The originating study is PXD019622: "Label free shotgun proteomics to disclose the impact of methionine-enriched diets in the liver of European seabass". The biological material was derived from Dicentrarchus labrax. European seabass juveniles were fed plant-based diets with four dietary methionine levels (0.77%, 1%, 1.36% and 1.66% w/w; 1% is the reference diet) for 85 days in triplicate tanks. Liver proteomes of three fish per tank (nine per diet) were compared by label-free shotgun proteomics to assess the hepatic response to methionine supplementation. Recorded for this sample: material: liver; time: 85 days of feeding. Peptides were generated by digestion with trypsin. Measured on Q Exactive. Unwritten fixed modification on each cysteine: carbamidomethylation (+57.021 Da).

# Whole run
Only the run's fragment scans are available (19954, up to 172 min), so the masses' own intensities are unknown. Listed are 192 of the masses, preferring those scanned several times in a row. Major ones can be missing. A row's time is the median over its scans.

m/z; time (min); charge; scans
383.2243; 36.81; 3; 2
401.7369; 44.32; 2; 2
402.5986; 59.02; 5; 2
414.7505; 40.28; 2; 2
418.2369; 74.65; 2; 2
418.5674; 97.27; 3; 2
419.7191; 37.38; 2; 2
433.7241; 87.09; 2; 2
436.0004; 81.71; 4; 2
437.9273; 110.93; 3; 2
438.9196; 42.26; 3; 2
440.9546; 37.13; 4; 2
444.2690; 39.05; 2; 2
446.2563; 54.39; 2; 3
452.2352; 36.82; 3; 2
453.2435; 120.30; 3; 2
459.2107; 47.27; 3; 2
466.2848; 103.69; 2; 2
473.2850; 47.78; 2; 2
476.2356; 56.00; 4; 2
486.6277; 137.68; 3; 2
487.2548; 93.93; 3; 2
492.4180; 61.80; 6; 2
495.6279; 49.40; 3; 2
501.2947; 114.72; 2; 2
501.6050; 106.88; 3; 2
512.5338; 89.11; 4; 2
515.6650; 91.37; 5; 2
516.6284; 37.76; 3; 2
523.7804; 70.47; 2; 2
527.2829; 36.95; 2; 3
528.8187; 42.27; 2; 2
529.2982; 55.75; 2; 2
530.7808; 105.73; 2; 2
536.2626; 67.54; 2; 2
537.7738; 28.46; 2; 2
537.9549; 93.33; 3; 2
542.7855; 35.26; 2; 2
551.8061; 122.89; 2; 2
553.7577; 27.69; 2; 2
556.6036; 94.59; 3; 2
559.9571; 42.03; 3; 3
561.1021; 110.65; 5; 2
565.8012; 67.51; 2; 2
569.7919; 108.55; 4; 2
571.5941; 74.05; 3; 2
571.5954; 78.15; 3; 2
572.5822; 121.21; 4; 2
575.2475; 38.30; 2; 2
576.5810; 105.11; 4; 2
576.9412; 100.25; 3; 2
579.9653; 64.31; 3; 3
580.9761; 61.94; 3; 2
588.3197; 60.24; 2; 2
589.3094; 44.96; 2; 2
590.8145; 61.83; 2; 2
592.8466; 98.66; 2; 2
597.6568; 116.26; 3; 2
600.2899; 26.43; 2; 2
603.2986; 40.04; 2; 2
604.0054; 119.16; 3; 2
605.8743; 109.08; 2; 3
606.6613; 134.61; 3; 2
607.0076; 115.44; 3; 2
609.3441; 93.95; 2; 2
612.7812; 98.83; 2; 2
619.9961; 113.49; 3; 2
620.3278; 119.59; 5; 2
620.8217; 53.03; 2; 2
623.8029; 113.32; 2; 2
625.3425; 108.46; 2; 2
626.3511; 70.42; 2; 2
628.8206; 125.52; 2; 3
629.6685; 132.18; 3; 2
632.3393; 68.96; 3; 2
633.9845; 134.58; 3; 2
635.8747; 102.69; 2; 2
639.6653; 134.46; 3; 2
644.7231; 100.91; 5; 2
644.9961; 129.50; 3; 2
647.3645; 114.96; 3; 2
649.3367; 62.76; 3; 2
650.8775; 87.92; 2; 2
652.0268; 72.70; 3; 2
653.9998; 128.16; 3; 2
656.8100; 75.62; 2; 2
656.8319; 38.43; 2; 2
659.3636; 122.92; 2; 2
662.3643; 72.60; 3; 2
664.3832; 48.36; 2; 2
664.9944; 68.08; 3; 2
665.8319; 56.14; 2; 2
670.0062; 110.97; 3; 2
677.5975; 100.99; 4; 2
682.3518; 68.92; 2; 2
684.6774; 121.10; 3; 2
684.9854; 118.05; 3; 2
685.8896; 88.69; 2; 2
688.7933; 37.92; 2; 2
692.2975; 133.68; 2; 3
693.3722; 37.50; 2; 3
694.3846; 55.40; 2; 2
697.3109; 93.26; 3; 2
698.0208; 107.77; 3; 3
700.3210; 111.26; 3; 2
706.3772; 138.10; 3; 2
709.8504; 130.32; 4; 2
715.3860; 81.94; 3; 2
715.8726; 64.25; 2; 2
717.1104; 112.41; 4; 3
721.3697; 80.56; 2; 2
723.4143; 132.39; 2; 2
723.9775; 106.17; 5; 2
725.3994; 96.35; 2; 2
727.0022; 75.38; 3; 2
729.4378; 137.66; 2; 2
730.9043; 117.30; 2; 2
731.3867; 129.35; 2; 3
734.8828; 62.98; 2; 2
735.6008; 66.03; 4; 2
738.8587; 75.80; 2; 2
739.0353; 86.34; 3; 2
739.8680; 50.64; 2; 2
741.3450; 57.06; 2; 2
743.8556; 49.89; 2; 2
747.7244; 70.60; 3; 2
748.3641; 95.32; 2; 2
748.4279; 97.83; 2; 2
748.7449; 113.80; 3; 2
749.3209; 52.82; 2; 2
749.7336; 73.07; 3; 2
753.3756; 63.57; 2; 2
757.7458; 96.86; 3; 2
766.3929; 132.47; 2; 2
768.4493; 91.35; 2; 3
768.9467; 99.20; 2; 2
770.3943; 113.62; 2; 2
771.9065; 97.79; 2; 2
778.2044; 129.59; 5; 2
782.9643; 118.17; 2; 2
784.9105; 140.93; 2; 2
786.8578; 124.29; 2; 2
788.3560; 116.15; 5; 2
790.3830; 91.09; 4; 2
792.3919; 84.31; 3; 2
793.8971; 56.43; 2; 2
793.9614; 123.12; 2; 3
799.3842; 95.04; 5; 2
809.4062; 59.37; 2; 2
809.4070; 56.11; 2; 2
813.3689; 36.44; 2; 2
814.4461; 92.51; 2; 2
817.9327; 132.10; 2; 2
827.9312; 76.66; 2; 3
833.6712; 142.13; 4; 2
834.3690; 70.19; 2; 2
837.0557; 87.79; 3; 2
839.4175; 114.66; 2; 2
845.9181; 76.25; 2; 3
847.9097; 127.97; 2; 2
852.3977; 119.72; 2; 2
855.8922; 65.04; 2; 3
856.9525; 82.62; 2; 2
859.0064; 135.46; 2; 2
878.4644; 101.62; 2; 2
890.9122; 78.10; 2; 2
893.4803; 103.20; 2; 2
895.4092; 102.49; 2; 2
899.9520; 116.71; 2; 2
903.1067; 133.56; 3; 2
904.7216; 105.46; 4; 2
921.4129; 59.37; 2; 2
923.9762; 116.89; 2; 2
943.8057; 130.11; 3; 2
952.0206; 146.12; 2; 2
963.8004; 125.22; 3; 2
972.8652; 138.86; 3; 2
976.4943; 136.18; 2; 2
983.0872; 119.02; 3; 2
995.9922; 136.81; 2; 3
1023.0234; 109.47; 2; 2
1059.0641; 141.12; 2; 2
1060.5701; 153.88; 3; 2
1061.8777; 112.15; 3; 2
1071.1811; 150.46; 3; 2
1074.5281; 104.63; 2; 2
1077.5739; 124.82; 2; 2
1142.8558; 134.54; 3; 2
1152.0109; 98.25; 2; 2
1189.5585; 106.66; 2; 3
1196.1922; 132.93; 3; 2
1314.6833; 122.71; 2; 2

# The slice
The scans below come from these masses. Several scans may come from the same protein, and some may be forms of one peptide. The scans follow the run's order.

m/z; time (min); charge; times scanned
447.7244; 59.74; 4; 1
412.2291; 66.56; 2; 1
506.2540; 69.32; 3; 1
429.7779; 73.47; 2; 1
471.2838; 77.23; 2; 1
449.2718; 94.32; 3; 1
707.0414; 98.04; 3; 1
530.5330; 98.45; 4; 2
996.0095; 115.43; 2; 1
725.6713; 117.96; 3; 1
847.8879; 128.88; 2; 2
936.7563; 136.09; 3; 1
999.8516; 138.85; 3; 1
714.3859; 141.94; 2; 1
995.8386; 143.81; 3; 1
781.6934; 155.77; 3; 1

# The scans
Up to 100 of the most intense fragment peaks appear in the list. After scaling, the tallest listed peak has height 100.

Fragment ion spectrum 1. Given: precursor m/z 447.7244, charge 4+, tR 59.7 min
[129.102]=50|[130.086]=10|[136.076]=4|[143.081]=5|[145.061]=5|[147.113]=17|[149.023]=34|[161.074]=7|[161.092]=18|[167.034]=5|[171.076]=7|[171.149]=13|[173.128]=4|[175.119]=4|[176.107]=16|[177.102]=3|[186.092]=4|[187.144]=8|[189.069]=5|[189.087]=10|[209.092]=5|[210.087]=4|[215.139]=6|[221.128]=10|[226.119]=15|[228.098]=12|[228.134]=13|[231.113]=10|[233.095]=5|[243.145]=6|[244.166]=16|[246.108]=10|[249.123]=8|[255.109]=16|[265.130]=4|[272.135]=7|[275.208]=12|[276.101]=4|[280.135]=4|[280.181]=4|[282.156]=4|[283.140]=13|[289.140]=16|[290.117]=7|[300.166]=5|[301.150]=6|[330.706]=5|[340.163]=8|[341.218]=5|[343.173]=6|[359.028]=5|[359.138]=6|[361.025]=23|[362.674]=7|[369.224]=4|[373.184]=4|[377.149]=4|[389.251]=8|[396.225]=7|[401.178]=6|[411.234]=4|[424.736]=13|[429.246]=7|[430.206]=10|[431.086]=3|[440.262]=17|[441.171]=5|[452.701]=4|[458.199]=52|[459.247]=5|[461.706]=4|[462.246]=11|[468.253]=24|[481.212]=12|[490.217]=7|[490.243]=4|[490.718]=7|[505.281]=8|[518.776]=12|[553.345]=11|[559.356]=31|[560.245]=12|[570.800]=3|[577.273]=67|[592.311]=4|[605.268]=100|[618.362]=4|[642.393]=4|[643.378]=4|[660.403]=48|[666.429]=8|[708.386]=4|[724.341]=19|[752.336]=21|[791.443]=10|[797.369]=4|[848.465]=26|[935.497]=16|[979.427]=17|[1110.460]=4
What each peak is:
y1 +K 147.113
y2 +K 275.208
y3 +N 389.251
y5 +LG 559.356
y5++ 280.181
y6 +T 660.403
y6++ 330.706
y7 +M 791.443
y7++ 396.225
y8 +G 848.465
y8++ 424.736
y9 +S 935.497
y9++ 468.253
y10++ +T 518.776
y11++ +F 592.311
b2 +DR 272.135
b3 +E 401.178
b4 +G 458.199
b5 +F 605.268
b6 +F 752.336
y1-H2O 129.102
y1-NH3 130.086
y4-NH3 429.246
y6-H2O 642.393
y6-NH3 643.378
y9-H2O++ 459.247
b2-NH3 255.109
b4-NH3 441.171
b8-H2O++ 461.706
b9-H2O 979.427
b9-H2O++ 490.217
b10-H2O 1110.460
a3 373.184
a4 430.206
a5 577.273
a6 724.341
SG internal 145.061
GM-CO internal 161.074
TS-CO internal 161.092
TS-H2O internal 171.076
TL-CO internal 187.144
GM internal 189.069
TS internal 189.087
TL internal 215.139
FT-CO internal 221.128
TSG-H2O internal 228.098
FT-H2O internal 231.113
MT internal 233.095
NK internal 243.145
TSG internal 246.108
FT internal 249.123
SGM internal 276.101
GMT internal 290.117
GNK internal 300.166
REG internal 343.173
TSGM internal 377.149
REGF internal 490.243
b9-H2O++ isotope 490.718
Top hit: DREGFFTSGMTLGNKK
ID confidence: 0.99
Protein: Profilin (LOC127349888, A0A8C4E2W3)

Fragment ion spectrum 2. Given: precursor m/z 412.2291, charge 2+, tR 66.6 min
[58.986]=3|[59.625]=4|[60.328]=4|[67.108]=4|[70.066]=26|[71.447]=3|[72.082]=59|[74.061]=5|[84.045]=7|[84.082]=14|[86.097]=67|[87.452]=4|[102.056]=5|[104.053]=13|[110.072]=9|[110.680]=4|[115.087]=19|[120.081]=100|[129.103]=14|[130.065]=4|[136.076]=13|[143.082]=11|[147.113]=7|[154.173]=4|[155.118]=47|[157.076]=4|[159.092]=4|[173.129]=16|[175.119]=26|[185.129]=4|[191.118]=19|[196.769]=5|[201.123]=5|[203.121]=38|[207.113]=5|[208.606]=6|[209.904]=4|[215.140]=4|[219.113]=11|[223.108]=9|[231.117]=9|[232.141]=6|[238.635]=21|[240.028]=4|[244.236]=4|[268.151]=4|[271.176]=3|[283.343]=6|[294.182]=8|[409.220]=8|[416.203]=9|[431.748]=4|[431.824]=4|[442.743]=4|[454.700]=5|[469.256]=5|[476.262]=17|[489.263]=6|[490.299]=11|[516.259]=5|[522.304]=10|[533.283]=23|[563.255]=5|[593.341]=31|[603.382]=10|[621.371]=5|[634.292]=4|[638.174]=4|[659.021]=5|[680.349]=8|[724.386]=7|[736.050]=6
What each peak is:
y1 +R 175.119
y3 +SF 409.220
y4 +L 522.304
y5 +A 593.341
y6 +M 724.386
b2 +VM 231.117
a2 203.121
LS-CO internal 173.129
AL internal 185.129
LS internal 201.123
V immonium 72.082
L/I immonium 86.097
M immonium 104.053
F immonium 120.081
Top hit: VMALSFR
ID confidence: 0.98
Protein: GTPase activating protein (SH3 domain) binding protein 1 (A0A8C4H8Q6)

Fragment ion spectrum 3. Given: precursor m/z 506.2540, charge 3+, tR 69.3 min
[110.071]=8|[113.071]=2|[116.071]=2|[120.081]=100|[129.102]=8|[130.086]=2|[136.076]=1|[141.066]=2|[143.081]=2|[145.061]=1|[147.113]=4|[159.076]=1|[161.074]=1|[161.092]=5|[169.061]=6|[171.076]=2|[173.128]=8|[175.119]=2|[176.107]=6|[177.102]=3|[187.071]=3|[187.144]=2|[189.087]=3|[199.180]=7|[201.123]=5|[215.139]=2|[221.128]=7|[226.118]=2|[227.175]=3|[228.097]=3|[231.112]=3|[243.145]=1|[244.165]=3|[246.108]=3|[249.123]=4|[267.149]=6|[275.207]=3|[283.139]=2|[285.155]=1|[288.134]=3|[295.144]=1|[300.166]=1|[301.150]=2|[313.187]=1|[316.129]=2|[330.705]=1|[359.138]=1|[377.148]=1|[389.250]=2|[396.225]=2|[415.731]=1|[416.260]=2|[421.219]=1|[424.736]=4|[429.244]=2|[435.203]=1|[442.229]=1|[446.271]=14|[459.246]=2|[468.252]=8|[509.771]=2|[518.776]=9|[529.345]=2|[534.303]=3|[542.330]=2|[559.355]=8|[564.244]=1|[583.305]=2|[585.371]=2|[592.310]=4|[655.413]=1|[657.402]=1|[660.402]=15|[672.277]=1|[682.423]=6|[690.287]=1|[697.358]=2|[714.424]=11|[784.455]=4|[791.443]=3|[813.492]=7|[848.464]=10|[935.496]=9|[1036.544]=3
Relative to scan 1, the neutral mass is about 271.13 Da lighter. Shared peaks include scan 1's y7, y7++, y8, y8++, y9, y9++, y10++ and y11++. Shifted by that mass: scan 1's b4 to 187.071 (b2 here).
What each peak is:
y1 +K 147.113
y2 +K 275.207
y3 +N 389.250
y4 +G 446.271
y5 +L 559.355
y6 +T 660.402
y6++ 330.705
y7 +M 791.443
y7++ 396.225
y8 +G 848.464
y8++ 424.736
y9 +S 935.496
y9++ 468.252
y10 +T 1036.544
y10++ 518.776
y11++ +F 592.310
b2 +EG 187.071
y1-H2O 129.102
y1-NH3 130.086
y4-NH3 429.244
y5-NH3 542.330
y8-H2O++ 415.731
y9-H2O++ 459.246
y10-H2O++ 509.771
y11-H2O++ 583.305
b2-H2O 169.061
b3-H2O 316.129
b5-H2O 564.244
a2 159.076
SG internal 145.061
TS-CO internal 161.092
TS-H2O internal 171.076
TL-CO internal 187.144
TS internal 189.087
TL internal 215.139
FT-CO internal 221.128
TSG-H2O internal 228.097
FT-H2O internal 231.112
NK internal 243.145
TSG internal 246.108
FT internal 249.123
FF-CO internal 267.149
LGN internal 285.155
FF internal 295.144
GNK internal 300.166
TSGM internal 377.148
F immonium 120.081
Top hit: EGFFTSGMTLGNKK
ID confidence: 0.99
Protein: Profilin (LOC127349888, A0A8C4E2W3)

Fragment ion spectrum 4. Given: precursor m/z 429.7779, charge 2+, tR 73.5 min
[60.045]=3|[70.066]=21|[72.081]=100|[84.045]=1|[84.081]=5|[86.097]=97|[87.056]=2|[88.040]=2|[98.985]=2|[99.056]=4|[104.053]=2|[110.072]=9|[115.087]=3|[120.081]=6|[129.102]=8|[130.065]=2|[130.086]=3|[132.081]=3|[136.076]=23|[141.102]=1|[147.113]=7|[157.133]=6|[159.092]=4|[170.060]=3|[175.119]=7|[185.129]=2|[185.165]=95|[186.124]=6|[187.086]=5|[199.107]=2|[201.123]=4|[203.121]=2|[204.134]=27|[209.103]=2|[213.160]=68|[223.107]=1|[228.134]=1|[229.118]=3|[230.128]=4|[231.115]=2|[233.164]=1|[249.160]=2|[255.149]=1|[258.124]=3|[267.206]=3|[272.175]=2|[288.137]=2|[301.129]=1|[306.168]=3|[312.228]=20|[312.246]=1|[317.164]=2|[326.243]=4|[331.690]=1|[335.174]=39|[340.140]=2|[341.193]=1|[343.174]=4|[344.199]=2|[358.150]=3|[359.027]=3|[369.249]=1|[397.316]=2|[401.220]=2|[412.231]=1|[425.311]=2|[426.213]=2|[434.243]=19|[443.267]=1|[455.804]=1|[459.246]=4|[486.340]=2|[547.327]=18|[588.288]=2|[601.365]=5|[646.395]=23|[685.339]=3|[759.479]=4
What each peak is:
y1 +K 147.113
y2 +G 204.134
y3 +M 335.174
y4 +V 434.243
y5 +L 547.327
y6 +V 646.395
y7 +L 759.479
b2 +VL 213.160
b3 +V 312.228
b4 +L 425.311
y1-H2O 129.102
y1-NH3 130.086
y2-H2O 186.124
y3-H2O 317.164
a2 185.165
a4 397.316
VM-CO internal 203.121
VM internal 231.115
VMG internal 288.137
LVL internal 326.243
LVM internal 344.199
LVMG internal 401.220
VLVM internal 443.267
V immonium 72.081
K-NH3 immonium 84.081
L/I immonium 86.097
M immonium 104.053
Top hit: VLVLVMGK
ID confidence: 0.99
Protein: a variant or close relative of Profilin (LOC127349888, A0A8C4E2W3)

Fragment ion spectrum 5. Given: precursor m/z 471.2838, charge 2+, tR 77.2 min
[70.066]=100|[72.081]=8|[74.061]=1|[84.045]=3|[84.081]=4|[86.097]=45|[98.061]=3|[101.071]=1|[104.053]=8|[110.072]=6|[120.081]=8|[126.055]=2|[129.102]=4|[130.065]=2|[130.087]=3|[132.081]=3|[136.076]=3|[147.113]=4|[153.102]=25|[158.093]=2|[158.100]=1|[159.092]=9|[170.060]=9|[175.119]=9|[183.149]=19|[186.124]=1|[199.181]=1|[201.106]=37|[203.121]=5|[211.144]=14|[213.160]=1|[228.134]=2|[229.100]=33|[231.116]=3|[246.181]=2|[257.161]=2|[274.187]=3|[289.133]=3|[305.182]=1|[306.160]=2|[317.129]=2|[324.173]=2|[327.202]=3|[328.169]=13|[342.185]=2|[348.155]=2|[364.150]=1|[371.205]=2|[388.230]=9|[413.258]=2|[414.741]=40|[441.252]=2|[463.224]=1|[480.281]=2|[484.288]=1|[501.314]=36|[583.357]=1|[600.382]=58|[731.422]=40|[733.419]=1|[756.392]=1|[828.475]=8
What each peak is:
y1 +R 175.119
y2 +V 274.187
y3 +N 388.230
y4 +L 501.314
y5 +V 600.382
y6 +M 731.422
y7 +P 828.475
y7++ 414.741
b2 +LP 211.144
b3 +M 342.185
b4 +V 441.252
y1-NH3 158.093
y2-NH3 257.161
y3-NH3 371.205
y4-NH3 484.288
y5-NH3 583.357
b3-H2O 324.173
a2 183.149
a4 413.258
PM-CO internal 201.106
MV-CO internal 203.121
VL internal 213.160
LN internal 228.134
PM internal 229.100
MV internal 231.116
VLN internal 327.202
PMV internal 328.169
P immonium 70.066
V immonium 72.081
L/I immonium 86.097
M immonium 104.053
Top hit: LPMVLNVR
ID confidence: 0.99
Protein: UDP-glucuronosyltransferase (ugt5d1, A0A8C4DWD0)

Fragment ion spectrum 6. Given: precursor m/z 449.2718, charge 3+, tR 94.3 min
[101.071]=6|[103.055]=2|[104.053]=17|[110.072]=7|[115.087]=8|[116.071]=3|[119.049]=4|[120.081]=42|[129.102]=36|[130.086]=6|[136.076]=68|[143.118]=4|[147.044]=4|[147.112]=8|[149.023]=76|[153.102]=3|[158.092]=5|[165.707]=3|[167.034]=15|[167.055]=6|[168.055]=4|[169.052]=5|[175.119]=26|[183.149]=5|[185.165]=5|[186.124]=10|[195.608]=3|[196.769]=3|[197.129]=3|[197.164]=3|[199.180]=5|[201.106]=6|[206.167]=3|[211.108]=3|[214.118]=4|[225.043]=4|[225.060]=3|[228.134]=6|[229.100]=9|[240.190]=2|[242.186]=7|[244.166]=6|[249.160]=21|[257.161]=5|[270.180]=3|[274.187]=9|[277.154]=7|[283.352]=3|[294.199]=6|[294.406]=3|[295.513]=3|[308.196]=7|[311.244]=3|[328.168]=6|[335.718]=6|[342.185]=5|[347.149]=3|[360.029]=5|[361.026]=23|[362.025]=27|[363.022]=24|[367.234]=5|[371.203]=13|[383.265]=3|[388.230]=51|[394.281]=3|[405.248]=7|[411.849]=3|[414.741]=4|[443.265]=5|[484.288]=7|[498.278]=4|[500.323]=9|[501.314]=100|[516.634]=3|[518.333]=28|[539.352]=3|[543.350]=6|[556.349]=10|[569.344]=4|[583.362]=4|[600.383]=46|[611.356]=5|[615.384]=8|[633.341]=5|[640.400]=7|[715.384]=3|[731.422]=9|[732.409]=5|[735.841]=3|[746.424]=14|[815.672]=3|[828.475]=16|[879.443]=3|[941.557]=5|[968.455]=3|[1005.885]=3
Against scan 5, the neutral mass is about 404.24 Da heavier. Shared peaks include that scan's y1, y2, y3, y4, y5, y6, y7 and y7++. Moved by the same mass: scan 5's b2 to 615.384 (b5 here), b3 to 746.424 (b6 here).
What each peak is:
y1 +R 175.119
y2 +V 274.187
y3 +N 388.230
y4 +L 501.314
y5 +V 600.383
y6 +M 731.422
y7 +P 828.475
y7++ 414.741
y8 +L 941.557
b2 +YL 277.154
b3 +K 405.248
b4 +L 518.333
b5 +P 615.384
b5++ 308.196
b6 +M 746.424
y1-NH3 158.092
y2-NH3 257.161
y3-NH3 371.203
y4-NH3 484.288
b4-H2O 500.323
a2 249.160
parent-H2O+++ 443.265
NV-CO internal 186.124
PM-CO internal 201.106
NV internal 214.118
LN internal 228.134
PM internal 229.100
LK internal 242.186
PMV internal 328.168
LPM internal 342.185
M immonium 104.053
Y immonium 136.076
Top hit: YLKLPMVLNVR
ID confidence: 0.99
Protein: UDP-glucuronosyltransferase (ugt5d1, A0A8C4DWD0)

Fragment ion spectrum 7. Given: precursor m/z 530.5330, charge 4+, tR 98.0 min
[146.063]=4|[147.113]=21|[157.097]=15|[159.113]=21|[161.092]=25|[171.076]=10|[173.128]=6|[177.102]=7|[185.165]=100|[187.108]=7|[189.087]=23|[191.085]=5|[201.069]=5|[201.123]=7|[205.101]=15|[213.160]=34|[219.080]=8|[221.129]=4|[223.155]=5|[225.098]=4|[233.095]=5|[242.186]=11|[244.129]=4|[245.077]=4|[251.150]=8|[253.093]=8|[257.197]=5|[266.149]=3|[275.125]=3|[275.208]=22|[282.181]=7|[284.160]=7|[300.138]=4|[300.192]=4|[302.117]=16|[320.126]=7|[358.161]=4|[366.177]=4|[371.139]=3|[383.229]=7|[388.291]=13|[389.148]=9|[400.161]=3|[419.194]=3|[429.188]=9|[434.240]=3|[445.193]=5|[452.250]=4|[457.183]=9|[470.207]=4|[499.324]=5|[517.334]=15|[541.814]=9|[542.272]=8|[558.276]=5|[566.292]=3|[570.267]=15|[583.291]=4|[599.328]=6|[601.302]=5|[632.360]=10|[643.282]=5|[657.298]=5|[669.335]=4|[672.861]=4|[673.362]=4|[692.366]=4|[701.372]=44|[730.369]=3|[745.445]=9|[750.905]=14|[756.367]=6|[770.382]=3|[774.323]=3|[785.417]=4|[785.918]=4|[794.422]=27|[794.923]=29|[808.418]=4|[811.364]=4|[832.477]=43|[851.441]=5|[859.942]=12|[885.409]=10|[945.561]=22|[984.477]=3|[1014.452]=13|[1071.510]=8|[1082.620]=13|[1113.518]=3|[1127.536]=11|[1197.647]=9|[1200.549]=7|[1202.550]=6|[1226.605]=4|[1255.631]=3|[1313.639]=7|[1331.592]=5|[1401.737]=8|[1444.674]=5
What each peak is:
y1 +K 147.113
y2 +K 275.208
y3 +L 388.291
y4 +E 517.334
y5 +D 632.360
y6 +L 745.445
y7 +S 832.477
y8 +L 945.561
y9 +H 1082.620
y9++ 541.814
y10 +D 1197.647
y10++ 599.328
y11++ +F 672.861
y12 +G 1401.737
y12++ 701.372
y13++ +V 750.905
y14++ +S 794.422
y15++ +M 859.942
b2 +VL 213.160
b3 +S 300.192
y2-H2O 257.197
y4-H2O 499.324
y12-H2O++ 692.366
y14-H2O++ 785.417
b3-H2O 282.181
b4-H2O 383.229
b6-H2O 601.302
a2 185.165
VG internal 157.097
SV-CO internal 159.113
ST-CO internal 161.092
ST-H2O internal 171.076
LS-CO internal 173.128
SV internal 187.108
ST internal 189.087
MS-CO internal 191.085
MS-H2O internal 201.069
LS internal 201.123
TM-CO internal 205.101
MS internal 219.080
HL-CO internal 223.155
DH-CO internal 225.098
TM internal 233.095
LK internal 242.186
SVG internal 244.129
DE internal 245.077
HL internal 251.150
DH internal 253.093
STM-H2O internal 302.117
STM internal 320.126
LDE internal 358.161
DHL internal 366.177
FDH internal 400.161
TMSV internal 419.194
SLDE internal 445.193
GFDH internal 457.183
y11++ isotope 673.362
y14-H2O++ isotope 785.918
y14++ isotope 794.923
Top hit: VLSTMSVGFDHLSLDELKK
ID confidence: 0.99
Protein: Glyoxylate reductase/hydroxypyruvate reductase (grhprb, A0A8C4IWT2)

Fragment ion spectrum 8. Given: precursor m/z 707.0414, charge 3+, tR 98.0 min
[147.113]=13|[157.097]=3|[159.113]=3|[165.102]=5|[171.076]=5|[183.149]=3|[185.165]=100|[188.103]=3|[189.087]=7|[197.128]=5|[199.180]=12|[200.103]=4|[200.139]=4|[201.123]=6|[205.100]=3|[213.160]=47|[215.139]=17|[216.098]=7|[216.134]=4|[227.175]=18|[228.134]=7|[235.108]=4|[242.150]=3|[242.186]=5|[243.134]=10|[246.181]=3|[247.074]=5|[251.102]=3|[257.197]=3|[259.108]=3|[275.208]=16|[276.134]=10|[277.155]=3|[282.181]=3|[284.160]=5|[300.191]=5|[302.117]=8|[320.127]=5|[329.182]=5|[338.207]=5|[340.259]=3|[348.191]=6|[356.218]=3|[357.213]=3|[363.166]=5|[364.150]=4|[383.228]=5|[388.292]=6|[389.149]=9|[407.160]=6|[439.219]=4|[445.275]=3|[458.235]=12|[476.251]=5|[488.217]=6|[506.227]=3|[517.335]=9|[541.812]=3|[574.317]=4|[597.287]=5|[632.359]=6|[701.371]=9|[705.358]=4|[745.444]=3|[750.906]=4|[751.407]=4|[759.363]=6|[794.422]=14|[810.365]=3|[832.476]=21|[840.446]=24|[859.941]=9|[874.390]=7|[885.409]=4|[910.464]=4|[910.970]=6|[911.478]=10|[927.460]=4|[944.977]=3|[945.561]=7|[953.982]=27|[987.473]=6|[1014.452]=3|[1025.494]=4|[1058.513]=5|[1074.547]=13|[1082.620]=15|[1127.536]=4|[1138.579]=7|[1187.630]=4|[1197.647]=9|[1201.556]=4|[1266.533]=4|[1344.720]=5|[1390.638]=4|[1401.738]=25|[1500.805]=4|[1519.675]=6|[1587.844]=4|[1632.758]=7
Same neutral mass as scan 7, at another charge and at about the same time. Recurring here: that scan's y9, y9++, y10, y12, y12++, y13++, y14++ and y15++.
What each peak is:
y1 +K 147.113
y2 +K 275.208
y3 +L 388.292
y4 +E 517.335
y5 +D 632.359
y6 +L 745.444
y7 +S 832.476
y8 +L 945.561
y9 +H 1082.620
y9++ 541.812
y10 +D 1197.647
y11 +F 1344.720
y12 +G 1401.738
y12++ 701.371
y13 +V 1500.805
y13++ 750.906
y14 +S 1587.844
y14++ 794.422
y15++ +M 859.941
y16++ +T 910.464
y17++ +S 953.982
b2 +VL 213.160
b3 +S 300.191
y2-H2O 257.197
y17-H2O++ 944.977
b3-H2O 282.181
b4-H2O 383.228
a2 185.165
VG internal 157.097
ST-H2O internal 171.076
ST internal 189.087
LS internal 201.123
EL-CO internal 215.139
LK internal 242.186
EL internal 243.134
STM-H2O internal 302.117
STM internal 320.127
STMS internal 407.160
y13++ isotope 751.407
y16++ isotope 910.970
y16++ 2nd isotope 911.478
Top hit: VLSTMSVGFDHLSLDELKK
ID confidence: 0.99
Protein: Glyoxylate reductase/hydroxypyruvate reductase (grhprb, A0A8C4IWT2)

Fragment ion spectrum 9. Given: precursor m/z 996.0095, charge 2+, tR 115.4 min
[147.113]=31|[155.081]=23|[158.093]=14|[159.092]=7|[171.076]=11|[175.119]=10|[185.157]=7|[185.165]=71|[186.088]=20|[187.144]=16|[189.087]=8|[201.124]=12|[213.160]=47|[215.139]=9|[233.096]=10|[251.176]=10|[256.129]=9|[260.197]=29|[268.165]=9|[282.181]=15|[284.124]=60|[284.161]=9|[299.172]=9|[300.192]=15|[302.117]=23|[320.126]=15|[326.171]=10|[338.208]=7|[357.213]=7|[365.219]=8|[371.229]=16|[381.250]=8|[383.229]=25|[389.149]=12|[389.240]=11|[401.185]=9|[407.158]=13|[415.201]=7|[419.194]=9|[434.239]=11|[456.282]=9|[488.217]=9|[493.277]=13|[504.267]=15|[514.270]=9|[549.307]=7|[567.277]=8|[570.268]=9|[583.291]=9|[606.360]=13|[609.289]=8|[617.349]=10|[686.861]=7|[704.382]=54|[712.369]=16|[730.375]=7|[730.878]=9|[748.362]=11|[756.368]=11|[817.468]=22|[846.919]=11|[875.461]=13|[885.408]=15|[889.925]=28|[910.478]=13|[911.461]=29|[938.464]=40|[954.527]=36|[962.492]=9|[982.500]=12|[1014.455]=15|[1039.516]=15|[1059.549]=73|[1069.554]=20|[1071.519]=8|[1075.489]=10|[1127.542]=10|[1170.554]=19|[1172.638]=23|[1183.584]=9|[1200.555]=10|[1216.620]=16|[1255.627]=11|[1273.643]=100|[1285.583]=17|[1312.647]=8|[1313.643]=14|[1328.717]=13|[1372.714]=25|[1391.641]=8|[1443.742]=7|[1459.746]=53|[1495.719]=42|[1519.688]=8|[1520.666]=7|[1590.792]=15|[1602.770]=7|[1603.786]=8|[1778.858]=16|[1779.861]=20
Relative to scan 8, the neutral mass is about 128.10 Da lighter. Recurring here: scan 8's b2, b3 and y1. Moved by the same mass: scan 8's y3 to 260.197 (y2 here), y4 to 389.240 (y3 here), y5 to 504.267 (y4 here), y6 to 617.349 (y5 here), y7 to 704.382 (y6 here).
What each peak is:
y1 +K 147.113
y2 +L 260.197
y3 +E 389.240
y4 +D 504.267
y5 +L 617.349
y6 +S 704.382
y7 +L 817.468
y8 +H 954.527
y9 +D 1069.554
y10 +F 1216.620
y11 +G 1273.643
y12 +V 1372.714
y12++ 686.861
y13 +S 1459.746
y13++ 730.375
y14 +M 1590.792
y16 +ST 1778.858
b2 +VL 213.160
b3 +S 300.192
y3-H2O 371.229
y11-H2O 1255.627
b3-H2O 282.181
b4-H2O 383.229
b5-H2O 514.270
a2 185.165
ST-H2O internal 171.076
ST internal 189.087
LS internal 201.124
TM internal 233.096
STM-H2O internal 302.117
STM internal 320.126
STMS internal 407.158
TMSV internal 419.194
y13++ isotope 730.878
y16 isotope 1779.861
Top hit: VLSTMSVGFDHLSLDELK
ID confidence: 0.99
Protein: Glyoxylate reductase/hydroxypyruvate reductase (grhprb, A0A8C4IWT2)

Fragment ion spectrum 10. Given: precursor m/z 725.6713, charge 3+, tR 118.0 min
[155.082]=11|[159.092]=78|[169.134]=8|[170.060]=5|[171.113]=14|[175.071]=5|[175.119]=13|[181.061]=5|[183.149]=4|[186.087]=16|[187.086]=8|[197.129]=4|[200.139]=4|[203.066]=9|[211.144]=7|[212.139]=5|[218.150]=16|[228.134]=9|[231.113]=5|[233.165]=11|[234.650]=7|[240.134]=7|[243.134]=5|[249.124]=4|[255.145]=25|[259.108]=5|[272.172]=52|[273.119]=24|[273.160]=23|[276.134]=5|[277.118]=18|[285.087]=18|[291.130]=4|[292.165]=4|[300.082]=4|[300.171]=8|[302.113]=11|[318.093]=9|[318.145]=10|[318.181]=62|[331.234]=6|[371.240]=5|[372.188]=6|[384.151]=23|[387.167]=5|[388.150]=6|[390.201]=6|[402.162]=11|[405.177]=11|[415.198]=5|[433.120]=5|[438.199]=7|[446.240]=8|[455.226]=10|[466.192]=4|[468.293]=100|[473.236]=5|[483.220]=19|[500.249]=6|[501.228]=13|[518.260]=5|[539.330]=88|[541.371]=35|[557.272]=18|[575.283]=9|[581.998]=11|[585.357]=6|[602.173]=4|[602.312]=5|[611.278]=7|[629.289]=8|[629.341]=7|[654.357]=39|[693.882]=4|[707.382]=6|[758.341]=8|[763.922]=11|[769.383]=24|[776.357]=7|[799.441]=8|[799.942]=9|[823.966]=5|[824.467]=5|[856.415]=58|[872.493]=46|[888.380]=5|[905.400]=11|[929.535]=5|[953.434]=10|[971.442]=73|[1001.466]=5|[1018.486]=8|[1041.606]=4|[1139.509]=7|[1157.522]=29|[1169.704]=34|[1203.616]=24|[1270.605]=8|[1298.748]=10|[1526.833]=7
What each peak is:
y1 +R 175.119
y2 +P 272.172
y3 +V 371.240
y4 +P 468.293
y4++ 234.650
y5 +A 539.330
y6 +D 654.357
y7 +D 769.383
y8 +S 856.415
y9 +D 971.442
y10 +W 1157.522
y11 +L 1270.605
b4 402.162
b5 +V 501.228
b6 +Q 629.289
b7 +F 776.357
b8 +E 905.400
b9 +L 1018.486
y2-NH3 255.145
y9-H2O 953.434
y10-H2O 1139.509
b4-H2O 384.151
b5-H2O 483.220
b6-H2O 611.278
b7-H2O 758.341
b8-NH3 888.380
b9-NH3 1001.466
a5 473.236
PV-CO internal 169.134
DS-CO internal 175.071
GQ internal 186.087
PV internal 197.129
QV-CO internal 200.139
DS internal 203.066
QV internal 228.134
EL internal 243.134
FE-CO internal 249.124
FE-H2O internal 259.108
SGQ internal 273.119
QF internal 276.134
FE internal 277.118
DSD-H2O internal 300.082
LW internal 300.171
WD internal 302.113
DSD internal 318.093
SGQV internal 372.188
QFE-H2O internal 387.167
FEL internal 390.201
QFE internal 405.177
LWD internal 415.198
DSDD internal 433.120
QFEL internal 518.260
W immonium 159.092
Top hit: ESGQVQFELWDSDDAPVPR
ID confidence: 0.99
Protein: Glyoxylate reductase/hydroxypyruvate reductase (grhprb, A0A8C4IWT2)
Probable co-eluting peptide: GLFLPGYKEPLFRDPLLAK/3 at m/z 725.42, with b2 171.113, y2 218.150, b3 318.181, y3 331.234, y5 541.371, y10 1169.704, y11 1298.748

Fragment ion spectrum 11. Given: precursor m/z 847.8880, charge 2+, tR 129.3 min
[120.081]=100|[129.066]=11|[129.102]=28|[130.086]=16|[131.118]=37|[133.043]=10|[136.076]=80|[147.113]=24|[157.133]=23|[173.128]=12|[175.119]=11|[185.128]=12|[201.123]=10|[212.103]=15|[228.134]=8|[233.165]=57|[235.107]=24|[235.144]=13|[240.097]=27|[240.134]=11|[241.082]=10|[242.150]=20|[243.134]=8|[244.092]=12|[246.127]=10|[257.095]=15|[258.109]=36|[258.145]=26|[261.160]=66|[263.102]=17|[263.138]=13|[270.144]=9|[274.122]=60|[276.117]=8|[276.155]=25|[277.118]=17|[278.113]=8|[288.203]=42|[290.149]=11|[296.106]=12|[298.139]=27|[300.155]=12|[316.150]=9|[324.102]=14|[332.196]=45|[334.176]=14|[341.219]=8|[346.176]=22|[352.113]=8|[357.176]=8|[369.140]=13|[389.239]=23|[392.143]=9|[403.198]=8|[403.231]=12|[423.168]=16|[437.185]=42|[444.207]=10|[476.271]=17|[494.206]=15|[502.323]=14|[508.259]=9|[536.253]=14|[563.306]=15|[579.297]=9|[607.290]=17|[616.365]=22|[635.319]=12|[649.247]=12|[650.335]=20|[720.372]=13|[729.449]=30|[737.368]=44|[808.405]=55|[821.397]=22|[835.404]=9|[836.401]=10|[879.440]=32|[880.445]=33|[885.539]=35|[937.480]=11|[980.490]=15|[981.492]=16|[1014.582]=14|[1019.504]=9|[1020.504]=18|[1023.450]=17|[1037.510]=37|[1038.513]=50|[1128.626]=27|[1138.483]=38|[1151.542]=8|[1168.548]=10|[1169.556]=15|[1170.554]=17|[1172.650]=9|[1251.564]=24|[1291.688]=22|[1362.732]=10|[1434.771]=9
What each peak is:
y1 +R 175.119
y2 +I 288.203
y3 +D 403.231
y5 +TM 635.319
y6 +W 821.397
y8 +SD 1023.450
y9 +D 1138.483
y10 +I 1251.564
b3 +DSL 316.150
b4 +Q 444.207
b3-H2O 298.139
Top hit: DSLQIDSDWTMDIR
ID confidence: 0.90
Protein: Profilin (LOC127349888, A0A8C4E2W3)

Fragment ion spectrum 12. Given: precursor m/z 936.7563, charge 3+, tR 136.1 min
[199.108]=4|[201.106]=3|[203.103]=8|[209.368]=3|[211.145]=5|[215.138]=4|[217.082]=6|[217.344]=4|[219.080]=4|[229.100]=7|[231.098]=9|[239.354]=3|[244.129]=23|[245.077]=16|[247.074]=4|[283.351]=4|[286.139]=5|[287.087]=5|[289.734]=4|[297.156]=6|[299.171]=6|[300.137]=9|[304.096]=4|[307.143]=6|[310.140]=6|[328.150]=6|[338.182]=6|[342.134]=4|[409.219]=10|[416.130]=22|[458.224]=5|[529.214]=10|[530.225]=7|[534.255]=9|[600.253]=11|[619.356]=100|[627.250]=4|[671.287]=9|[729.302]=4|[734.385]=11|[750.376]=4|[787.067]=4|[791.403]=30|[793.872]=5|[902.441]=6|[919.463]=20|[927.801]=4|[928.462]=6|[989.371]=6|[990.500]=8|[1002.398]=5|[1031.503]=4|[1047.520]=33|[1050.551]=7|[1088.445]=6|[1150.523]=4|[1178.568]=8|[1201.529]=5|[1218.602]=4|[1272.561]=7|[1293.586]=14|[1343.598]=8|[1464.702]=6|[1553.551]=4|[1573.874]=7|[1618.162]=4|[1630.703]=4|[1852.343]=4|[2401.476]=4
What each peak is:
y2 +YR 338.182
y3 +A 409.219
y5 +PL 619.356
y6 +D 734.385
y7 +G 791.403
y8 +Q 919.463
y9 +A 990.500
y10 +G 1047.520
y11 +M 1178.568
y12 +D 1293.586
b2 +TE 231.098
b3 +P 328.150
b5 +MA 530.225
b15 1630.703
y8-NH3 902.441
b3-H2O 310.140
a2 203.103
PM-CO internal 201.106
PL internal 211.145
DM-CO internal 219.080
PM internal 229.100
DM internal 247.074
GDL internal 286.139
PMA internal 300.137
DMG internal 304.096
PMAWNE internal 729.302
Top hit: TEPMAWNETGDLGLDMGAQGDPLAYR
ID confidence: 0.99
Protein: Catenin beta-1 (LOC127357703, A0A8C4HXS3)

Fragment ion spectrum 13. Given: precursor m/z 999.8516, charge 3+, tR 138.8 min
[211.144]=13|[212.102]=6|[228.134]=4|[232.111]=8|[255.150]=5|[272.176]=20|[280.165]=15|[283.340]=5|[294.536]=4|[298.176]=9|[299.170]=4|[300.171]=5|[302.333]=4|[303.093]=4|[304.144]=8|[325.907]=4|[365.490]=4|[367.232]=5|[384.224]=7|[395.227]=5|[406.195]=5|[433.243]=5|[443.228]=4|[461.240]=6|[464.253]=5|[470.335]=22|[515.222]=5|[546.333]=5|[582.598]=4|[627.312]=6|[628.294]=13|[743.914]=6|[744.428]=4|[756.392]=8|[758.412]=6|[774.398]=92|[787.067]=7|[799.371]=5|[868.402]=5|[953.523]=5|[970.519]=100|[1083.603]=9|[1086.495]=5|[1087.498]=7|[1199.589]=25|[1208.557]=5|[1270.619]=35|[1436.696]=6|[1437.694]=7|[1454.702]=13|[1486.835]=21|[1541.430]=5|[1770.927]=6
What each peak is:
y8 774.398
y10 +PV 970.519
y11 +I 1083.603
b2 +WI 300.171
b8 868.402
b10 +FA 1086.495
b11 +I 1199.589
b12 +A 1270.619
b14 +PS 1454.702
y8-H2O 756.392
b14-H2O 1436.696
a2 272.176
PL internal 211.144
SPL-H2O internal 280.165
SPL internal 298.176
PSPL internal 395.227
PLSY internal 461.240
b10 isotope 1087.498
b14-H2O isotope 1437.694
Top hit: WITSGEGHFAIAPSPLSYIPVPGSGLTDK
ID confidence: 0.90
Protein: UDP-glucuronosyltransferase (ugt5d1, A0A8C4DWD0)

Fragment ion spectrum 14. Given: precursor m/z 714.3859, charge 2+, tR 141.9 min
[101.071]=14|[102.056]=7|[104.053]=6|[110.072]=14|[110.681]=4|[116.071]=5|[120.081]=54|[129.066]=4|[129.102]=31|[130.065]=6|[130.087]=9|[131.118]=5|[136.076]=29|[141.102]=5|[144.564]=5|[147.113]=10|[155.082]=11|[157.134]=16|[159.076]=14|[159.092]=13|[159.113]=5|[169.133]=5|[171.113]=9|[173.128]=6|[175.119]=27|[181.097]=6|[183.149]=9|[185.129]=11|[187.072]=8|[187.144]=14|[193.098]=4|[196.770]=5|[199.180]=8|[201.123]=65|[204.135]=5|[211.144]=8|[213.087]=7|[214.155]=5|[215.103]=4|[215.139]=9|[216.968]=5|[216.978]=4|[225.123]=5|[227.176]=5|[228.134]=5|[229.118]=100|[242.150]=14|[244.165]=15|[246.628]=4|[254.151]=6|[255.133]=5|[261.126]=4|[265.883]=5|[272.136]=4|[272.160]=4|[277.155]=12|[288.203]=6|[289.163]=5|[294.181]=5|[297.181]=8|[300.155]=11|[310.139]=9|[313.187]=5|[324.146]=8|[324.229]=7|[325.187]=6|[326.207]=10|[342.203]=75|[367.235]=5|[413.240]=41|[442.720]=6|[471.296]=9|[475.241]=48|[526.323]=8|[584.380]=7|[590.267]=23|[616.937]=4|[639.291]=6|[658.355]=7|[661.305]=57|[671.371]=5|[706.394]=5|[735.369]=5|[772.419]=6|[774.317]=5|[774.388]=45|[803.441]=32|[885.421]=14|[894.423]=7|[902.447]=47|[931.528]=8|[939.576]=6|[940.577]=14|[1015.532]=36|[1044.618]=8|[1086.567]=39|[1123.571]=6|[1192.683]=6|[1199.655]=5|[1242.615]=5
What each peak is:
y1 +R 175.119
y2 +N 289.163
y3 +W 475.241
y4 +D 590.267
y5 +A 661.305
y6 +L 774.388
y7 +Q 902.447
y8 +L 1015.532
y9 +A 1086.567
y10 +L 1199.655
b2 +DL 229.118
b3 +L 342.203
b4 +A 413.240
b5 +L 526.323
y2-NH3 272.136
y7-NH3 885.421
y7-H2O++ 442.720
a2 201.123
LA-CO internal 157.134
AD-CO internal 159.076
LA internal 185.129
AD internal 187.072
LL-CO internal 199.180
LQ-CO internal 214.155
LL internal 227.176
LQ internal 242.150
LAD internal 300.155
ALQ internal 313.187
Q immonium 101.071
W immonium 159.092
Top hit: DLLALQLADWNR
ID confidence: 0.99
Protein: Nuclear pore complex protein Nup98-Nup96 (nup98, A0A8P4G3Y5)
Probable co-eluting peptide: HWLDSPWPGFFTLEGQPK/3 at m/z 714.69, with y1 147.113, y2 244.165, b2 324.146, b5 639.291, y6 671.371, y7 772.419, y10 1123.571

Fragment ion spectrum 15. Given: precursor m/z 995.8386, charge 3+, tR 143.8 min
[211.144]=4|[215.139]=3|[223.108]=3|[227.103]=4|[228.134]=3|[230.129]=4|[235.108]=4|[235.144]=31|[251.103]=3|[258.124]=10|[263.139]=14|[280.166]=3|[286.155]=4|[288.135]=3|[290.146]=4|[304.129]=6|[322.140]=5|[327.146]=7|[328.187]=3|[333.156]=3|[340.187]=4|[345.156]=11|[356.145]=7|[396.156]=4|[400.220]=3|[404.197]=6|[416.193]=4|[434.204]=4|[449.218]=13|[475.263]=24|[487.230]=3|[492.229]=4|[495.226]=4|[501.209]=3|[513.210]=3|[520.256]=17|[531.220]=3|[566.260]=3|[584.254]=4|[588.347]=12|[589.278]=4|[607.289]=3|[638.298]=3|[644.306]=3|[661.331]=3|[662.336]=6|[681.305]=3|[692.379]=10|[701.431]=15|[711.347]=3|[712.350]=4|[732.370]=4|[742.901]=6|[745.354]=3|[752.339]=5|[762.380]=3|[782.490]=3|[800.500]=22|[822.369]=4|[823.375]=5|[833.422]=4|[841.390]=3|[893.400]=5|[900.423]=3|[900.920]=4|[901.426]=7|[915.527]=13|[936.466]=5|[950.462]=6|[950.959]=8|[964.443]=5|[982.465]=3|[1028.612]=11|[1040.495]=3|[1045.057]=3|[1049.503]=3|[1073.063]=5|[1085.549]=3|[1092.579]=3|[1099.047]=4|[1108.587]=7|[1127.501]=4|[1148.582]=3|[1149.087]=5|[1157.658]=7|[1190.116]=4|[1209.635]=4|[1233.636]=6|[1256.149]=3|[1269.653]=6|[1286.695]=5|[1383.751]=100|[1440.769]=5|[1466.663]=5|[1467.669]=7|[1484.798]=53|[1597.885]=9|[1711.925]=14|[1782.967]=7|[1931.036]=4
What each peak is:
y2 +DR 290.146
y4 +GK 475.263
y5 +I 588.347
y6 +L 701.431
y7 +V 800.500
y8 +D 915.527
y9 +I 1028.612
y10 +E 1157.658
y11 +E 1286.695
y12 +P 1383.751
y12++ 692.379
y13 +T 1484.798
y13++ 742.901
y14 +I 1597.885
y15 +N 1711.925
y16 +A 1782.967
y20++ 1073.063
y21++ +A 1108.587
y22++ +Y 1190.116
y23++ +S 1233.636
b2 +YV 263.139
b3 +W 449.218
b4 +A 520.256
b5 +S 607.289
b7 +YA 841.390
y7-H2O 782.490
b5-H2O 589.278
b6-H2O 752.339
b7-H2O 823.375
a2 235.144
IT internal 215.139
SY-CO internal 223.108
PE internal 227.103
NI internal 228.134
WA-CO internal 230.129
YA internal 235.108
SY internal 251.103
WA internal 258.124
VW internal 286.155
ASY-H2O internal 304.129
ASY internal 322.140
WAS-H2O internal 327.146
IDV internal 328.187
FAN internal 333.156
WAS internal 345.156
PEE internal 356.145
ANIT internal 400.220
TFAN internal 434.204
PEEID internal 584.254
Top hit: YVWASYAGGTFANITPEEIDVLIGKDR
ID confidence: 0.99
Protein: Profilin (LOC127349888, A0A8C4E2W3)

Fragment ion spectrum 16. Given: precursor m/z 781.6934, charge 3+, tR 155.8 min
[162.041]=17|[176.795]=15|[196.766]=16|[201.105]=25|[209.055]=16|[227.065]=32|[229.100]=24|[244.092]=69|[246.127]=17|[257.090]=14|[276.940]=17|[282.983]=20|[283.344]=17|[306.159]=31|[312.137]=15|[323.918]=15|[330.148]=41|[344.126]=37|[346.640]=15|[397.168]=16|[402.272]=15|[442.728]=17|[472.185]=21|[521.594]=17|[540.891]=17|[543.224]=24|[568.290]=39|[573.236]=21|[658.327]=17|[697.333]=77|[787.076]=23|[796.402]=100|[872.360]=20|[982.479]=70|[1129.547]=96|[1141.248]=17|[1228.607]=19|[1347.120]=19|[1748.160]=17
What each peak is:
y2 +MR 306.159
y4 +YV 568.290
y5 +E 697.333
y6 +V 796.402
y7 +W 982.479
y8 +F 1129.547
y9 +V 1228.607
b2 +DQ 244.092
b4 +PM 472.185
b5 +T 573.236
b2-NH3 227.065
PM-CO internal 201.105
PM internal 229.100
PMT-H2O internal 312.137
PMT internal 330.148
PMD internal 344.126
PMDQA internal 543.224
Top hit: DQPMTPMDQAVFWVEYVMR
ID confidence: 0.99
Protein: UDP-glucuronosyltransferase (ugt5d1, A0A8C4DWD0)

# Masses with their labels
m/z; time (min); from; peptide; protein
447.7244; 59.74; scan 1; DREGFFTSGMTLGNKK; Profilin (A0A8C4E2W3)
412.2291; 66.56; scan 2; VMALSFR; GTPase activating protein (SH3 domain) binding protein 1 (A0A8C4H8Q6)
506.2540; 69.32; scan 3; EGFFTSGMTLGNKK; Profilin (A0A8C4E2W3)
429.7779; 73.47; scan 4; VLVLVMGK; a variant or close relative of Profilin (A0A8C4E2W3)
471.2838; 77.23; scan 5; LPMVLNVR; ugt5d1
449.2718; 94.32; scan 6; YLKLPMVLNVR; ugt5d1
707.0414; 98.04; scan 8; VLSTMSVGFDHLSLDELKK; grhprb
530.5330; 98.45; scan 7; VLSTMSVGFDHLSLDELKK; grhprb
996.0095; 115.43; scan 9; VLSTMSVGFDHLSLDELK; grhprb
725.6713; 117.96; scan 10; ESGQVQFELWDSDDAPVPR; grhprb
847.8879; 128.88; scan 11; DSLQIDSDWTMDIR; Profilin (A0A8C4E2W3)
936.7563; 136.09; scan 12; TEPMAWNETGDLGLDMGAQGDPLAYR; Catenin beta-1 (A0A8C4HXS3)
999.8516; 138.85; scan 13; WITSGEGHFAIAPSPLSYIPVPGSGLTDK; ugt5d1
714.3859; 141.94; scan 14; DLLALQLADWNR; nup98
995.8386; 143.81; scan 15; YVWASYAGGTFANITPEEIDVLIGKDR; Profilin (A0A8C4E2W3)
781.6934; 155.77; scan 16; DQPMTPMDQAVFWVEYVMR; ugt5d1

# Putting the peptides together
- Scans 1, 3, 4, 11 and 15: 5 peptides of Profilin (LOC127349888, A0A8C4E2W3) or of its close relatives.
- Scans 5, 6, 13 and 16: 4 peptides of UDP-glucuronosyltransferase (ugt5d1, A0A8C4DWD0). These scans cover residues 167-206 and 453-471 of its 530 residues.
- Scans 7, 8, 9 and 10: 3 peptides of Glyoxylate reductase/hydroxypyruvate reductase (grhprb, A0A8C4IWT2). These scans cover residues 55-73 and 108-126 of its 359 residues.